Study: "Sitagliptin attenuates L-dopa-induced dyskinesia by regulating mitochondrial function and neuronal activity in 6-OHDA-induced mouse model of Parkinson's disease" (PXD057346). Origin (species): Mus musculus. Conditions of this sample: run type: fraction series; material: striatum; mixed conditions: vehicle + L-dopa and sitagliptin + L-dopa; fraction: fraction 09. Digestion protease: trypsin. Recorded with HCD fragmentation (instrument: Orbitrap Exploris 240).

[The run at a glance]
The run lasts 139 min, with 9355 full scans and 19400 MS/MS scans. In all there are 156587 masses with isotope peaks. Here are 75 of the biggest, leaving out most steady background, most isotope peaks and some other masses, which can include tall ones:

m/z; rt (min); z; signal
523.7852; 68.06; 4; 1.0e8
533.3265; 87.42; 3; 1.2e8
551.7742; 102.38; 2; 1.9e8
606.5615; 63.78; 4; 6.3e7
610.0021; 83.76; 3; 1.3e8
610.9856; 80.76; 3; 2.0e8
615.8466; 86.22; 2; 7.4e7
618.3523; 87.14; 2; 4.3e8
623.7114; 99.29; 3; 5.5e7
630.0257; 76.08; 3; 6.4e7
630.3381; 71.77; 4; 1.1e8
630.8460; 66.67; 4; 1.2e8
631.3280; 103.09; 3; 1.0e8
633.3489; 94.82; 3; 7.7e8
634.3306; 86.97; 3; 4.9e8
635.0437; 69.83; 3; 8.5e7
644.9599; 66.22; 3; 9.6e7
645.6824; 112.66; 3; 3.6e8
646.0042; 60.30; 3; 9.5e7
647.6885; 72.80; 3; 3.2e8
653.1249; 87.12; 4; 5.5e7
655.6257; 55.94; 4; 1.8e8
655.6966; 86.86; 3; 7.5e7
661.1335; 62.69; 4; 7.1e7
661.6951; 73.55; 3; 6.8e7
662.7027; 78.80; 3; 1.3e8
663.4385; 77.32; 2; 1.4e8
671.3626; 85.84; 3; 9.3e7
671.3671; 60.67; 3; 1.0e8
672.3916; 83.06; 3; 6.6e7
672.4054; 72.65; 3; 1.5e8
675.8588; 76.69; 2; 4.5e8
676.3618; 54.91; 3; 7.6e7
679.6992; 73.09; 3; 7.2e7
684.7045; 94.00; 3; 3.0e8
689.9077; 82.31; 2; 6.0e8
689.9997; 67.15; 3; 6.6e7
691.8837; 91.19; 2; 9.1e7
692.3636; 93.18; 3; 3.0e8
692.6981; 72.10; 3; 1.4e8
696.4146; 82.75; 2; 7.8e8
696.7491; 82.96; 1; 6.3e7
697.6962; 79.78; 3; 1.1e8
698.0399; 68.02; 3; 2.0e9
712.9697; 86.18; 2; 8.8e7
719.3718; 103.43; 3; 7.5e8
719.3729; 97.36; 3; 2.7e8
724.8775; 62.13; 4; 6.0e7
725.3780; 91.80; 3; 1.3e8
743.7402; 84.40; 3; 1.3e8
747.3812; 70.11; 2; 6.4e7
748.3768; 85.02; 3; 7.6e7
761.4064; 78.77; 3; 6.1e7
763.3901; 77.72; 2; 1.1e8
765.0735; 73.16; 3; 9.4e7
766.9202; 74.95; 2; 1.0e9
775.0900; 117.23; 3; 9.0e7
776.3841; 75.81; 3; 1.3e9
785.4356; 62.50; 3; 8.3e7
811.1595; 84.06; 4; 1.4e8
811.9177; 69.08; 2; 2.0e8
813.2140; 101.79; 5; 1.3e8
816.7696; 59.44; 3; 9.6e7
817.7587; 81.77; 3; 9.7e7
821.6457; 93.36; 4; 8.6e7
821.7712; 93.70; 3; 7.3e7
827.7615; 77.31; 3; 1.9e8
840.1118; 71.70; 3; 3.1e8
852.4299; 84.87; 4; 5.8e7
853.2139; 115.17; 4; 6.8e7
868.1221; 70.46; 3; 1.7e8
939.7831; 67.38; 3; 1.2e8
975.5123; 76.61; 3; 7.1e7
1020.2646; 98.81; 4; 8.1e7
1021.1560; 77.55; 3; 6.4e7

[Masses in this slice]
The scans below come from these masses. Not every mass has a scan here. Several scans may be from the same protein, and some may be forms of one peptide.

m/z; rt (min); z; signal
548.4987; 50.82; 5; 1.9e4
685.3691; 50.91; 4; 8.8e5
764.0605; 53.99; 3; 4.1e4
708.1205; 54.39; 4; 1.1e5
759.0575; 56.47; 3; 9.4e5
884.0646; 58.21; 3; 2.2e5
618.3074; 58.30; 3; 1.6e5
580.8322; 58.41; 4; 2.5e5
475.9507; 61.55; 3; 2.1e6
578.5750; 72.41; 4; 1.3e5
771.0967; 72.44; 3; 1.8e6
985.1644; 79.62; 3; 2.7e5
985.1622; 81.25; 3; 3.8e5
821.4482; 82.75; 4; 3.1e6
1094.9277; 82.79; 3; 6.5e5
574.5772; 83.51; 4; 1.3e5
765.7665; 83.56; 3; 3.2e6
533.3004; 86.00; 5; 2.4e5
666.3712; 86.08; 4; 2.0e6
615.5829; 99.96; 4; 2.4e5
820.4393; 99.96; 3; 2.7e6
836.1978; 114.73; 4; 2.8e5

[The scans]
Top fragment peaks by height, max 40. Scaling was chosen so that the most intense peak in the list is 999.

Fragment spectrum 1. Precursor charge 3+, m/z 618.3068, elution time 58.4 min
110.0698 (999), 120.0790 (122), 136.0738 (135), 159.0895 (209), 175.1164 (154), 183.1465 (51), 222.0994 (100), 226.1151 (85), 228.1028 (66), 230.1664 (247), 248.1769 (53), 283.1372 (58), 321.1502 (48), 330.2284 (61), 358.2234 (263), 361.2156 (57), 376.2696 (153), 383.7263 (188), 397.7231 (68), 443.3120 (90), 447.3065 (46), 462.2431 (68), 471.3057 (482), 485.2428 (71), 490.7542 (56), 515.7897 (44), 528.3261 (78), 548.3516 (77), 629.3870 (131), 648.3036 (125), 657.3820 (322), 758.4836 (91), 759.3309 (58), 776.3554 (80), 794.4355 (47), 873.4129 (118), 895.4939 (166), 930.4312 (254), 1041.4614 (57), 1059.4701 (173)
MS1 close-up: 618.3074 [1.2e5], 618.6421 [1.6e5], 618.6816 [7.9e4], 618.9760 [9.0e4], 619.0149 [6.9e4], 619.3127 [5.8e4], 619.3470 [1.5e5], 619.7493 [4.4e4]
Fragment matches:
110.0698,imm. H
120.0790,imm. F
136.0738,imm. Y
159.0895,imm. W
175.1164,y1+
226.1151,internal PQ
230.1664,tag ion
283.1372,internal GPQ
321.1502,y2-NH3+
330.2284,a1+
358.2234,b1+
397.7231,b4++
443.3120,a2+
462.2431,b5++
471.3057,b2+
485.2428,y3+
490.7542,b6++
629.3870,a3+
648.3036,y4+
657.3820,b3+
759.3309,y5-NH3+
776.3554,y5+
794.4355,b4+
873.4129,y6+
930.4312,y7+
1041.4614,y8-H2O+
1059.4701,y8+
Candidate: [TMT6plex]-QLWHEGPQYFYR [99%]
From: Solute carrier family 25, member 53 (Slc25a53, A2AF28)

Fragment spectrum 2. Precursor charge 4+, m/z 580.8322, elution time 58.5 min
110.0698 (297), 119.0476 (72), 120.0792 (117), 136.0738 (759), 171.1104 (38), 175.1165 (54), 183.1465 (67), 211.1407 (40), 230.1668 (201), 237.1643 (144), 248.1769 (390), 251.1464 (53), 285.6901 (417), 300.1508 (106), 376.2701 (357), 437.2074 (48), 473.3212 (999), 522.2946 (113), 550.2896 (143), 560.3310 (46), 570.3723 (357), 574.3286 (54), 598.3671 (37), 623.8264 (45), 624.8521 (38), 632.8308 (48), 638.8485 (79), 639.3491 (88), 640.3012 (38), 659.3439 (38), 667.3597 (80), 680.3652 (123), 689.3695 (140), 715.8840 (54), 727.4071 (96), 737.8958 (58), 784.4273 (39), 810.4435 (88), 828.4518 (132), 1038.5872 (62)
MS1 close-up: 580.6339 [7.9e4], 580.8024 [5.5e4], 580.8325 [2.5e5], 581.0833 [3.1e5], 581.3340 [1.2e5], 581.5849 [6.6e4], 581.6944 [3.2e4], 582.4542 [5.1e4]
Fragment matches:
110.0698,imm. H
136.0738,imm. Y
183.1465,internal PL-CO
211.1407,internal PL
230.1668,tag ion
237.1643,y2++
251.1464,internal LH
285.6901,y3++
300.1508,internal GEL
376.2701,y1+
437.2074,internal GELH
473.3212,y2+
570.3723,y3+
574.3286,b9++
638.8485,b10++
639.3491,b10++ isotope
680.3652,b11-H2O++
689.3695,b11++
737.8958,b12++
Candidate: [TMT6plex]-IGELHPSLAETPLYPPK[TMT6plex] [90%]
From: Leucine-rich repeat-containing protein 7 (Lrrc7, Q80TE7)

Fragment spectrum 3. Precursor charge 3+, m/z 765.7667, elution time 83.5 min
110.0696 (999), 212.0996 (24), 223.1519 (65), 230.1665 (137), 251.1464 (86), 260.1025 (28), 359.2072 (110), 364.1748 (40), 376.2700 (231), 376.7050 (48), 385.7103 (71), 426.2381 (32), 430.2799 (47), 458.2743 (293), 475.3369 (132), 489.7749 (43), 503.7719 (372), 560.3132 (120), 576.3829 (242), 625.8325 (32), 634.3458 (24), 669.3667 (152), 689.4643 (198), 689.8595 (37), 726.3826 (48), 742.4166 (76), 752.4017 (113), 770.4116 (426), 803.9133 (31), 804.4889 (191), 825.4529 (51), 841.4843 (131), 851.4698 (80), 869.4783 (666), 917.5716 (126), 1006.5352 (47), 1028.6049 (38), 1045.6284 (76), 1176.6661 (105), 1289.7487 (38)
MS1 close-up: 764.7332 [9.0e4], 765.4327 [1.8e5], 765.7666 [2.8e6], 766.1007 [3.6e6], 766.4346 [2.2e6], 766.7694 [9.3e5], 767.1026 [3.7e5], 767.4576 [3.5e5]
Fragment matches:
110.0696,imm. H
212.0996,internal PN
223.1519,internal HL-CO
230.1665,tag ion
251.1464,internal HL
260.1025,internal MQ
359.2072,b1+
376.2700,y1+
430.2799,a2+
458.2743,b2+
475.3369,y2+
503.7719,b7++
560.3132,b8++
576.3829,y3+
625.8325,b9++
669.3667,b4+
689.4643,y4+
689.8595,b10++
742.4166,a5+
752.4017,b5-H2O+
770.4116,b5+
803.9133,b12++
804.4889,y5+
841.4843,a6+
851.4698,b6-H2O+
869.4783,b6+
917.5716,y6+
1006.5352,b7+
1028.6049,y7-NH3+
1045.6284,y7+
1176.6661,y8+
1289.7487,y9+
Candidate: [TMT6plex]-EVPNTVHLMQLDITVK[TMT6plex] [99%]
From: NADH dehydrogenase [ubiquinone] 1 alpha subcomplex subunit 6 (Ndufa6, Q9CQZ5)

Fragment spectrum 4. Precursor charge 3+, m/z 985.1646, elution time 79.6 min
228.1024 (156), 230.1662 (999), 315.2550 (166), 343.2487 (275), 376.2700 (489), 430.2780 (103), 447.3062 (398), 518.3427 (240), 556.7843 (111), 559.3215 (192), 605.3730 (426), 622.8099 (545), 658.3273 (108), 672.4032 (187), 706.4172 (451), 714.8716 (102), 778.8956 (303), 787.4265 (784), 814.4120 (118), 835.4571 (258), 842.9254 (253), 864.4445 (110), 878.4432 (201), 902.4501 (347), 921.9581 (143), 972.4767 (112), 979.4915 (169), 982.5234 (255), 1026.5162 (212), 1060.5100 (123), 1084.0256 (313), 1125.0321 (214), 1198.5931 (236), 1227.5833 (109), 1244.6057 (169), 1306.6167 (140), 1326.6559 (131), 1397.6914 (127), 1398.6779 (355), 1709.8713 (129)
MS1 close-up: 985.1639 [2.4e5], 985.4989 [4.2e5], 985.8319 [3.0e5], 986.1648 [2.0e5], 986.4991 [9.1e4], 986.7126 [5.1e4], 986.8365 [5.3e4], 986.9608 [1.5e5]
Fragment matches:
230.1662,tag ion
315.2550,a1+
343.2487,b1+
376.2700,y1+
430.2780,b2+
447.3062,y2+
518.3427,y3+
556.7843,b8-NH3++
559.3215,b3+
605.3730,y4+
622.8099,b9++
658.3273,b10++
672.4032,b4+
706.4172,y5+
714.8716,b11++
778.8956,b12++
787.4265,b5+
814.4120,b13++
835.4571,y6+
842.9254,b14++
878.4432,b15++
902.4501,b6+
921.9581,b16++
979.4915,p-NH3+++
982.5234,y7+
1026.5162,y18++
1084.0256,y19++
1198.5931,y9+
1227.5833,b9-NH3+
1244.6057,b9+
1326.6559,y11+
1397.6914,y12+
1709.8713,y15+
Candidate: [TMT6plex]-LSELDDRADALQAGASQ[Deamidated]FETSAAK[TMT6plex] [99%]
From: Vesicle-associated membrane protein 2 (Vamp2, P63044) (or a close relative)

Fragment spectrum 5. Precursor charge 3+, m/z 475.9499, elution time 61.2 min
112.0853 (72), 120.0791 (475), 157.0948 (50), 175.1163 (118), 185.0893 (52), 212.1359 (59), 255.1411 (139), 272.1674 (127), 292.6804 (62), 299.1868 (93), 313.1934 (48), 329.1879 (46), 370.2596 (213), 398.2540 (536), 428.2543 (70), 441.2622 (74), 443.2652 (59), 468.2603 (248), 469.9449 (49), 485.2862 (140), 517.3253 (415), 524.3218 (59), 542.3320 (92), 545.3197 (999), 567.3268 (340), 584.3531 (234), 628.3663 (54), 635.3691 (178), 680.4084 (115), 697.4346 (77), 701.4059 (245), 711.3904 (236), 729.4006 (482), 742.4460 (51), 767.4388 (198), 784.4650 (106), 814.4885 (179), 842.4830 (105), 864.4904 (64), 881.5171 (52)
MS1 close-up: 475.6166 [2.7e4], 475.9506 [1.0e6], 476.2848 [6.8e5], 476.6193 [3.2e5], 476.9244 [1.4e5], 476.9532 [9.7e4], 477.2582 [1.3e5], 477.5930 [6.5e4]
Fragment matches:
112.0853,imm. R-NH3
175.1163,y1+
292.6804,y5++
428.2543,y8++
469.9449,p-H2O+++
542.3320,b8++
567.3268,y5-NH3+
584.3531,y5+
628.3663,b4+
Candidate: [TMT6plex]-GQRGITLQPAR [25%]
From: Leucine-rich repeat-containing protein 7 (Lrrc7, Q80TE7), if the peptide is right

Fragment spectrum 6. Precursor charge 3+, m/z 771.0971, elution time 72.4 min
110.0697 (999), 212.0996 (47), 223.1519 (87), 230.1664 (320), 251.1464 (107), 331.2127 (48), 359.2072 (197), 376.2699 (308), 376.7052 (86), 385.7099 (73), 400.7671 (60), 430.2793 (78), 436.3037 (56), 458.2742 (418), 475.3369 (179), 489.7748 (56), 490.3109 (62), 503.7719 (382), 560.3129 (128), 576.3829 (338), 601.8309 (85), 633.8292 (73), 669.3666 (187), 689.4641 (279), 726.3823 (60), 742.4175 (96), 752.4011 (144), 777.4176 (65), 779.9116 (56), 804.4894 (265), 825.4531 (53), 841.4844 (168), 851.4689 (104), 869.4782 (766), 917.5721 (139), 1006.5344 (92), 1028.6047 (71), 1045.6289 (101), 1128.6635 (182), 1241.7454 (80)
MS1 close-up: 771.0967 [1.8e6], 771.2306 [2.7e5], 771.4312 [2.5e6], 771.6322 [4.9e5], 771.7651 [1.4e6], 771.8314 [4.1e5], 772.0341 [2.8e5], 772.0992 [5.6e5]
Relative to scan 3, the neutral mass is about 15.99 Da heavier. The peaks in common include scan 3's b8++, y1+, y2+, y3+, y4+, y5+, y6+ and y7+. Shifted by that mass, divided by the ion's charge: that scan's b9++ to 633.8292.
Fragment matches:
110.0697,imm. H
212.0996,internal PN
223.1519,internal HL-CO
230.1664,tag ion
251.1464,internal HL
331.2127,a1+
359.2072,b1+
376.2699,y1+
430.2793,a2+
458.2742,b2+
475.3369,y2+
503.7719,b7++
560.3129,b8++
576.3829,y3+
633.8292,b9++
669.3666,b4+
689.4641,y4+
752.4011,b5-H2O+
804.4894,y5+
841.4844,a6+
851.4689,b6-H2O+
869.4782,b6+
917.5721,y6+
1006.5344,b7+
1028.6047,y7-NH3+
1045.6289,y7+
1128.6635,y8-CH4SO+
1241.7454,y9-CH4SO+
Candidate: [TMT6plex]-EVPNTVHLM[Oxidation]QLDITVK[TMT6plex] [99%]
From: NADH dehydrogenase [ubiquinone] 1 alpha subcomplex subunit 6 (Ndufa6, Q9CQZ5)

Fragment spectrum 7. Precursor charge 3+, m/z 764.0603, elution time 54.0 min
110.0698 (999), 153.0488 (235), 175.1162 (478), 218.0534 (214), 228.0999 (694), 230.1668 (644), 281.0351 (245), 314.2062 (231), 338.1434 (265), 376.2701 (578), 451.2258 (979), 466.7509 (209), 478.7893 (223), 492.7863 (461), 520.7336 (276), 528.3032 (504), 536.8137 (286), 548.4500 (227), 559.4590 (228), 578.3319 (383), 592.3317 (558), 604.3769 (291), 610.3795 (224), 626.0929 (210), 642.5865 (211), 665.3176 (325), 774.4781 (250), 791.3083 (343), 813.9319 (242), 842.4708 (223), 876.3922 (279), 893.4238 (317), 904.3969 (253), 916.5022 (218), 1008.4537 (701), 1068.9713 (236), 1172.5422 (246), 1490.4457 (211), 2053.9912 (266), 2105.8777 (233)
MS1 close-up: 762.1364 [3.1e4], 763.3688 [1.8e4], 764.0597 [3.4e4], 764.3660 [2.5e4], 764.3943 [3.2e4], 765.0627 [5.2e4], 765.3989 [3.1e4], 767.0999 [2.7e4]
Fragment matches:
175.1162,y1+
230.1668,tag ion
314.2062,b3++
338.1434,y2+
451.2258,y3+
492.7863,b6++
528.3032,b7++
592.3317,b8++
610.3795,b3-NH3+
665.3176,y5+
876.3922,y7-NH3+
893.4238,y7+
1008.4537,y8+
Candidate: [TMT6plex]-RLQQTQAQVDEVVDIM[Dioxidation]R [90%]
From: Vesicle-associated membrane protein 2 (Vamp2, P63044)

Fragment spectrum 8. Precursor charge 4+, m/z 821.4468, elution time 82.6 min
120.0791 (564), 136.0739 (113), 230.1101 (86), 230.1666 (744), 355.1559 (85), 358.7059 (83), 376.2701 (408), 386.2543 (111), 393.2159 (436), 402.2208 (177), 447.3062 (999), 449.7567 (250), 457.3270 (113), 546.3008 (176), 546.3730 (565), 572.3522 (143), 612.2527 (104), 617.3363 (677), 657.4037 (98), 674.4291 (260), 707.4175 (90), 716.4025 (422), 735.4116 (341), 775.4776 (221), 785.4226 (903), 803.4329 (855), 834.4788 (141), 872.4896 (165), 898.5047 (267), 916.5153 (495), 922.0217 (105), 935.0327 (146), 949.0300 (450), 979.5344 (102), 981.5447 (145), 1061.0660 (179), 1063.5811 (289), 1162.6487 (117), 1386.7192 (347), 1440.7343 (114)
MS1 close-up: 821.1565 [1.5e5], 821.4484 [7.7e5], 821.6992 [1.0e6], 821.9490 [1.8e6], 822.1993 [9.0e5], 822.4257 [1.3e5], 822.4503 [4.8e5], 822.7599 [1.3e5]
Fragment matches:
120.0791,imm. F
136.0739,imm. Y
230.1101,internal QT
230.1666,tag ion
355.1559,internal PGAE
376.2701,y1+
447.3062,y2+
457.3270,internal VK[TMT6plex]
546.3008,b4+
546.3730,y3+
572.3522,internal DVK[TMT6plex]
612.2527,internal PGAEEQ
617.3363,b5+
657.4037,y4-NH3+
674.4291,y4+
716.4025,b6+
735.4116,internal YDVK[TMT6plex]
775.4776,y5+
785.4226,b7-H2O+
803.4329,b7+
872.4896,y12++
898.5047,b8-H2O+
916.5153,b8+
922.0217,y13++
949.0300,b14++
979.5344,y14++
1061.0660,y15++
1063.5811,b9+
1162.6487,b10+
1386.7192,y11+
1440.7343,b12+
Candidate: [TMT6plex]-ATGSAVSIFVYDVK[TMT6plex]PGAEEQTQVAK[TMT6plex] [99%]
From: N-terminal kinase-like protein (Scyl1, Q9EQC5)

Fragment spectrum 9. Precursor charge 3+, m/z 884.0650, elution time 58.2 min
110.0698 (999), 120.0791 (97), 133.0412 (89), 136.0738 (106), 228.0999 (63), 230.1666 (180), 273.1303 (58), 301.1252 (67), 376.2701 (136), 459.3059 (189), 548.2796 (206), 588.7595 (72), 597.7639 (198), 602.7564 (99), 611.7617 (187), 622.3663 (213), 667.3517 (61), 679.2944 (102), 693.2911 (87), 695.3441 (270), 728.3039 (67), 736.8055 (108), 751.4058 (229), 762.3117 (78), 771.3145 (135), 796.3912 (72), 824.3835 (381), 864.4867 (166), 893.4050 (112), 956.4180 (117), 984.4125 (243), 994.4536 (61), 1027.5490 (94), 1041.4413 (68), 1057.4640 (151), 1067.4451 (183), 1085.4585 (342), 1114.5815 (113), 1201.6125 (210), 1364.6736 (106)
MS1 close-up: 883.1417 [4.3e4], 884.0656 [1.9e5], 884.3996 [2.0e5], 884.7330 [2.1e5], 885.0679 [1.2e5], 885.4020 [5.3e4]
Fragment matches:
110.0698,imm. H
120.0791,imm. F
133.0412,imm. C(cam)
136.0738,imm. Y
230.1666,tag ion
273.1303,internal HY-CO
301.1252,internal HY
376.2701,y1+
459.3059,y2-CH4SO+
548.2796,b4+
602.7564,b9-H2O++
611.7617,b9++
622.3663,y3-CH4SO+
667.3517,a5+
693.2911,b10++
695.3441,b5+
736.8055,b11++
751.4058,y4-CH4SO+
771.3145,b12-H2O++
796.3912,a6+
824.3835,b6+
864.4867,y5-CH4SO+
956.4180,a7+
984.4125,b7+
1027.5490,y6-CH4SO+
1057.4640,a8+
1067.4451,b8-H2O+
1085.4585,b8+
1114.5815,y7-CH4SO+
1201.6125,y8-CH4SO+
1364.6736,y9-CH4SO+
Candidate: [TMT6plex]-GSSSFEC[Carbamidomethyl]THYSSYLEYM[Oxidation]K[TMT6plex] [99%]
From: Catechol O-methyltransferase (Comt, O88587)

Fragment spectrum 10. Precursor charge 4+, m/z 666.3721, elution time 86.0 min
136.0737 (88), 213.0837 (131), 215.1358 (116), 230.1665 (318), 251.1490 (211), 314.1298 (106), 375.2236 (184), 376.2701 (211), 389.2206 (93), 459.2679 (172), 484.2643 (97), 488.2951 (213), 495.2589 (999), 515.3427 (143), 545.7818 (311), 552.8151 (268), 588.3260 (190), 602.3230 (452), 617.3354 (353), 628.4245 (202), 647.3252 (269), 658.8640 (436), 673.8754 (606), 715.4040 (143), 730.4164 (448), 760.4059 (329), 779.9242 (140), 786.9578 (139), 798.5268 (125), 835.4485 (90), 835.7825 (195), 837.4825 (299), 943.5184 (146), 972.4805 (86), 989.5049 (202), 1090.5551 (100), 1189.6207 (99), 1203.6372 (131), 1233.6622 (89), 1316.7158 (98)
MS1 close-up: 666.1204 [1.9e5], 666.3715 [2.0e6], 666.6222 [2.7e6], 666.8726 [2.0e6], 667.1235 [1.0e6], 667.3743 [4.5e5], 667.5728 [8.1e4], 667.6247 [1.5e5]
Fragment matches:
136.0737,imm. Y
213.0837,internal PD
215.1358,internal TL
230.1665,tag ion
251.1490,b2++
314.1298,internal PDT
376.2701,y1+
389.2206,b4++
484.2643,b2-NH3+
488.2951,y6++
495.2589,b6++
515.3427,y2-NH3+
545.7818,b7++
552.8151,y7++
602.3230,b8++
617.3354,y8++
628.4245,y3-NH3+
647.3252,b3-NH3+
658.8640,b9++
673.8754,y9++
715.4040,b10++
730.4164,y10++
760.4059,b4-NH3+
779.9242,b11++
786.9578,y11++
798.5268,y5-NH3+
835.4485,b12-H2O++
837.4825,y12++
943.5184,y14++
972.4805,b6-NH3+
989.5049,b6+
1090.5551,b7+
1203.6372,b8+
1233.6622,y8+
1316.7158,b9+
Candidate: [TMT6plex]-DRYLPDTLLLEEC[Carbamidomethyl]GLLRK[TMT6plex] [99%]
From: Catechol O-methyltransferase (Comt, O88587)

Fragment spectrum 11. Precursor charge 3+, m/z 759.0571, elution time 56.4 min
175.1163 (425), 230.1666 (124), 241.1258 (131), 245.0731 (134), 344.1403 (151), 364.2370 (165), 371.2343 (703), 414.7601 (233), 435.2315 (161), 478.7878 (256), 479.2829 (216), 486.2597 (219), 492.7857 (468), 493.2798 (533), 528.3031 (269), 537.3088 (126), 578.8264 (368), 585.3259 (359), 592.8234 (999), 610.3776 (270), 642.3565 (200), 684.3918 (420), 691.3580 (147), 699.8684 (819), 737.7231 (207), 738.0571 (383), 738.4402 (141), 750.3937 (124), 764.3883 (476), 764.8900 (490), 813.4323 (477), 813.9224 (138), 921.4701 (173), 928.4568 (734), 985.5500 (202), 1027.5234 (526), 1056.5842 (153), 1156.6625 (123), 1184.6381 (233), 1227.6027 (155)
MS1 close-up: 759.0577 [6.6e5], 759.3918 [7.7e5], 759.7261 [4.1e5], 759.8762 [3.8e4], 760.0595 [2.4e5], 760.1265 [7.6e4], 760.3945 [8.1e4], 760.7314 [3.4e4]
Fragment matches:
175.1163,y1+
230.1666,tag ion
344.1403,internal VDE
371.2343,y3-CH4SO+
435.2315,y3+
486.2597,y4-CH4SO+
493.2798,b6++
585.3259,y5-CH4SO+
592.8234,b8++
610.3776,b3-NH3+
642.3565,b9++
684.3918,y6-CH4SO+
691.3580,b10-NH3++
699.8684,b10++
737.7231,p-CH4SO+++
738.0571,p-CH4SO+++ isotope
738.4402,b4-NH3+
764.3883,b11++
764.8900,b11++ isotope
813.4323,y7-CH4SO+
813.9224,b12++
928.4568,y8-CH4SO+
985.5500,b6+
1027.5234,y9-CH4SO+
1056.5842,b7+
1184.6381,b8+
Candidate: [TMT6plex]-RLQQTQ[Deamidated]AQVDEVVDIM[Oxidation]R [65%]; or [TMT6plex]-RLQQTQAQ[Deamidated]VDEVVDIM[Oxidation]R [15%]; or [TMT6plex]-RLQQ[Deamidated]TQAQVDEVVDIM[Oxidation]R [10%]
From: Vesicle-associated membrane protein 2 (Vamp2, P63044)

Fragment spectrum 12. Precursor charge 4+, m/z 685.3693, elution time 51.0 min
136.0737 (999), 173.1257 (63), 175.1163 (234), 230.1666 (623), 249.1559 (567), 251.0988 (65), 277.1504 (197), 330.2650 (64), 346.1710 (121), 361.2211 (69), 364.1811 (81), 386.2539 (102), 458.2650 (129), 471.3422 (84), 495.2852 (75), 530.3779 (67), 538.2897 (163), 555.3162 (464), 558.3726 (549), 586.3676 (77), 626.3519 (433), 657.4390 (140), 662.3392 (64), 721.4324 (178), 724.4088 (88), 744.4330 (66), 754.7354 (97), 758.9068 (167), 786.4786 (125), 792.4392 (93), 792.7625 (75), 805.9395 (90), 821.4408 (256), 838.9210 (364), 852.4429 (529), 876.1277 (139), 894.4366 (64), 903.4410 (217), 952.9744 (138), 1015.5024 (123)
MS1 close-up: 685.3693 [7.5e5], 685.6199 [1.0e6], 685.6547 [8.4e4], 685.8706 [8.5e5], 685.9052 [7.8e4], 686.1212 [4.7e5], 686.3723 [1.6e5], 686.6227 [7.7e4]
Fragment matches:
136.0737,imm. Y
175.1163,y1+
230.1666,tag ion
249.1559,a2+
251.0988,internal YS
277.1504,b2+
346.1710,b3-H2O+
364.1811,b3+
458.2650,y4+
471.3422,internal LK[TMT6plex]
538.2897,y5-NH3+
555.3162,y5+
558.3726,internal SLK[TMT6plex]
586.3676,internal K[TMT6plex]VE
626.3519,y6+
657.4390,internal SLK[TMT6plex]V
662.3392,internal C[Carbamidomethyl]GSK[TMT6plex]
721.4324,internal YSLK[TMT6plex]
754.7354,y16+++
758.9068,y12++
821.4408,y18+++
838.9210,y13++
852.4429,y8+
894.4366,y14-H2O++
903.4410,y14++
952.9744,y15++
1015.5024,y9+
Candidate: IYSLK[TMT6plex]VEC[Carbamidomethyl]GSK[TMT6plex]YPEAPPSVR [99%]
From: Ubiquitin-conjugating enzyme E2 variant 2 (Ube2v2, Q9D2M8)

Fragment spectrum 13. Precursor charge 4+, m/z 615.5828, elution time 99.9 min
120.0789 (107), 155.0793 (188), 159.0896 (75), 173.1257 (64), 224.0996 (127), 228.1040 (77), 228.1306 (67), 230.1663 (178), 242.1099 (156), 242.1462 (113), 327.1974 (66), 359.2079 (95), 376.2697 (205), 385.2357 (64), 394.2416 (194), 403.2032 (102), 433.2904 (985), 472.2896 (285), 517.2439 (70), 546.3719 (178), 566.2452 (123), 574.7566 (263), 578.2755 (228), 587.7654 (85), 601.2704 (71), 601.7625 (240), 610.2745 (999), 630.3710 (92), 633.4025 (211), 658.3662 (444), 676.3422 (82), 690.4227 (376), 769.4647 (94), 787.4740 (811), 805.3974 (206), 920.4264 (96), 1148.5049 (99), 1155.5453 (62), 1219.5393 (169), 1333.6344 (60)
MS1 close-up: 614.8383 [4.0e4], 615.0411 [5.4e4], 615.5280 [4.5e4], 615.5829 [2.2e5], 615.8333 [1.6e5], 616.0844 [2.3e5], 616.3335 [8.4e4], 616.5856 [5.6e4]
Fragment matches:
155.0793,internal PG
159.0896,imm. W
224.0996,internal PGS-H2O
228.1306,internal QV
230.1663,tag ion
242.1099,internal PGS
242.1462,internal LQ
359.2079,b1+
376.2697,y1+
385.2357,y6-H2O++
394.2416,y6++
433.2904,y2+
472.2896,b2+
546.3719,y3+
630.3710,a3+
633.4025,y4+
658.3662,b3+
690.4227,y5+
769.4647,y6-H2O+
787.4740,y6+
805.3974,b4+
920.4264,b5+
1148.5049,b7+
1155.5453,b8-CH4SO+
1219.5393,b8+
Candidate: [TMT6plex]-ELWM[Oxidation]DNNALQVLPGSIGK[TMT6plex] [99%]
From: Leucine-rich repeat-containing protein 7 (Lrrc7, Q80TE7)

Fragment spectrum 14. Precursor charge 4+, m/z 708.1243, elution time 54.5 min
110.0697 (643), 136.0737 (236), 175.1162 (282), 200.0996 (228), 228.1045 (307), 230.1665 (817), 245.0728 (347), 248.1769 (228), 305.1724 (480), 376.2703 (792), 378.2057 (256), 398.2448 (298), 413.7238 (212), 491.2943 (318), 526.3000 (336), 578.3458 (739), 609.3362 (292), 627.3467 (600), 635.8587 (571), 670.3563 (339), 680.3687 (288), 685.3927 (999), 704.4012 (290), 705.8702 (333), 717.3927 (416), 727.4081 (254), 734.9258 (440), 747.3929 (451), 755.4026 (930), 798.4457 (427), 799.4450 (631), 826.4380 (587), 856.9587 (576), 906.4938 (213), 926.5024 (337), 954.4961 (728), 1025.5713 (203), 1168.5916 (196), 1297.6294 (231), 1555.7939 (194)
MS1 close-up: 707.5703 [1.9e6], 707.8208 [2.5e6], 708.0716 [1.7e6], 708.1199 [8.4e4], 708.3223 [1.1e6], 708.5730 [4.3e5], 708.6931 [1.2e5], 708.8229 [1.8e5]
Fragment matches:
200.0996,internal QA
230.1665,tag ion
245.0728,internal DE
305.1724,b5-H2O++
376.2703,y1+
378.2057,b6++
398.2448,b3+
413.7238,b7++
491.2943,y2+
526.3000,b4+
609.3362,b5-H2O+
627.3467,b5+
685.3927,y10-CH4SO++
704.4012,y4+
717.3927,y10++
727.4081,a6+
755.4026,b6+
798.4457,a7+
826.4380,b7+
926.5024,a8+
954.4961,b8+
1168.5916,b10+
1297.6294,b11+
Candidate: RLQQTQAQVDEVVDIM[Oxidation]RVNVDK[TMT6plex] [99%]
From: Vesicle-associated membrane protein 2 (Vamp2, P63044)

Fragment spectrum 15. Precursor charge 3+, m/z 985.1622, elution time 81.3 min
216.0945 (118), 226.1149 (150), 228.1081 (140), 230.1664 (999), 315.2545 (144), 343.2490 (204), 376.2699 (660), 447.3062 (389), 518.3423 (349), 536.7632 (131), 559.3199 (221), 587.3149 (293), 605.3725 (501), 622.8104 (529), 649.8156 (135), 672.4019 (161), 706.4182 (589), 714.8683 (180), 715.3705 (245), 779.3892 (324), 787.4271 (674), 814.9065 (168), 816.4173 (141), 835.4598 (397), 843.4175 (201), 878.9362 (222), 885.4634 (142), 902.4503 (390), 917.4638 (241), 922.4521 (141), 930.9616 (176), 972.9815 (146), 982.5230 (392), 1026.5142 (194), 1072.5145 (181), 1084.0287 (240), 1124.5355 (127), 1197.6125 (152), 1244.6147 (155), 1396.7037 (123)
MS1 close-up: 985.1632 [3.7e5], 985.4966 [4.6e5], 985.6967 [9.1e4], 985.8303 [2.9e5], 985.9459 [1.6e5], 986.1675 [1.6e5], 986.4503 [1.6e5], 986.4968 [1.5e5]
The same precursor as scan 4, but 2 min later. A modification may sit on another residue here, which would move the fragments between the two sites. Shared peaks include scan 4's y2+, y3+, y4+, y5+, y6+, y7+, y18++ and y19++.
Fragment matches:
216.0945,internal SQ
230.1664,tag ion
315.2545,a1+
343.2490,b1+
376.2699,y1+
447.3062,y2+
518.3423,y3+
559.3199,b3+
605.3725,y4+
622.8104,b9++
649.8156,b10-NH3++
672.4019,b4+
706.4182,y5+
714.8683,b11++
715.3705,b11++ isotope
779.3892,b12++
787.4271,b5+
814.9065,b13++
835.4598,y6+
843.4175,b14++
878.9362,b15++
902.4503,b6+
922.4521,b16++
982.5230,y7+
1026.5142,y18++
1084.0287,y19++
1124.5355,b19++
1197.6125,y9+
1244.6147,b9+
1396.7037,y12+
Candidate: [TMT6plex]-LSELDDRADALQ[Deamidated]AGASQFETSAAK[TMT6plex] [98%]
From: Vesicle-associated membrane protein 2 (Vamp2, P63044) (or a close relative)

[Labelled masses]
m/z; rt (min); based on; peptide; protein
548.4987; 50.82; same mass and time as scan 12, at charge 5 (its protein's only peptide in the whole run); IYSLK[TMT6plex]VEC[Carbamidomethyl]GSK[TMT6plex]YPEAPPSVR; Ube2v2 (rests on one peptide)
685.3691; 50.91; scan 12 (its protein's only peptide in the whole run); IYSLK[TMT6plex]VEC[Carbamidomethyl]GSK[TMT6plex]YPEAPPSVR; Ube2v2 (rests on one peptide)
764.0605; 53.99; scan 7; [TMT6plex]-RLQQTQAQVDEVVDIM[Dioxidation]R; Vamp2
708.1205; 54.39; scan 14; RLQQTQAQVDEVVDIM[Oxidation]RVNVDK[TMT6plex]; Vamp2
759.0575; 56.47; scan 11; [TMT6plex]-RLQQTQ[Deamidated]AQVDEVVDIM[Oxidation]R (site uncertain); Vamp2
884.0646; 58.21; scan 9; [TMT6plex]-GSSSFEC[Carbamidomethyl]THYSSYLEYM[Oxidation]K[TMT6plex]; Comt
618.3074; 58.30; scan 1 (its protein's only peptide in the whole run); [TMT6plex]-QLWHEGPQYFYR; Slc25a53 (rests on one peptide)
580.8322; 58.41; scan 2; [TMT6plex]-IGELHPSLAETPLYPPK[TMT6plex]; Lrrc7
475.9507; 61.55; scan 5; [TMT6plex]-GQRGITLQPAR (only a guess); Lrrc7, if the peptide is right
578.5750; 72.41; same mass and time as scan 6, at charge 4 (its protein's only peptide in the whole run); [TMT6plex]-EVPNTVHLM[Oxidation]QLDITVK[TMT6plex]; Ndufa6 (rests on one peptide)
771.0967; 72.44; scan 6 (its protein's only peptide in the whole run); [TMT6plex]-EVPNTVHLM[Oxidation]QLDITVK[TMT6plex]; Ndufa6 (rests on one peptide)
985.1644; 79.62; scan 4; [TMT6plex]-LSELDDRADALQAGASQ[Deamidated]FETSAAK[TMT6plex]; Vamp2 (or a close relative)
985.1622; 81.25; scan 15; [TMT6plex]-LSELDDRADALQ[Deamidated]AGASQFETSAAK[TMT6plex]; Vamp2 (or a close relative)
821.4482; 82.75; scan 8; [TMT6plex]-ATGSAVSIFVYDVK[TMT6plex]PGAEEQTQVAK[TMT6plex]; Scyl1
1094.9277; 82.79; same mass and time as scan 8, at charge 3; [TMT6plex]-ATGSAVSIFVYDVK[TMT6plex]PGAEEQTQVAK[TMT6plex]; Scyl1
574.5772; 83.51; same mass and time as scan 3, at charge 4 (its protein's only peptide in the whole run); [TMT6plex]-EVPNTVHLMQLDITVK[TMT6plex]; Ndufa6 (rests on one peptide)
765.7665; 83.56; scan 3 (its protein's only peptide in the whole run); [TMT6plex]-EVPNTVHLMQLDITVK[TMT6plex]; Ndufa6 (rests on one peptide)
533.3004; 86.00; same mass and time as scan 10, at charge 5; [TMT6plex]-DRYLPDTLLLEEC[Carbamidomethyl]GLLRK[TMT6plex]; Comt
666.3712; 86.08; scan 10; [TMT6plex]-DRYLPDTLLLEEC[Carbamidomethyl]GLLRK[TMT6plex]; Comt
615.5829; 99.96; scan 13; [TMT6plex]-ELWM[Oxidation]DNNALQVLPGSIGK[TMT6plex]; Lrrc7
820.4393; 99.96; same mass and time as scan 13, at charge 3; [TMT6plex]-ELWM[Oxidation]DNNALQVLPGSIGK[TMT6plex]; Lrrc7
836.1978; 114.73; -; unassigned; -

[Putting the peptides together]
- Scans 2 and 13: 2 peptides of Leucine-rich repeat-containing protein 7 (Lrrc7, Q80TE7). These scans cover residues 211-228 and 639-655 of its 1490 residues. Scan 5 may belong here too.
- Scans 4, 7, 11, 14 and 15: 3 peptides of Vesicle-associated membrane protein 2 (Vamp2, P63044). These scans cover residues 31-52 and 60-83 of its 116 residues. 1 of the peptides could also come from a close relative.
- Scans 9 and 10: 2 peptides of Catechol O-methyltransferase (Comt, O88587). These scans cover residues 188-205 and 228-245 of its 265 residues.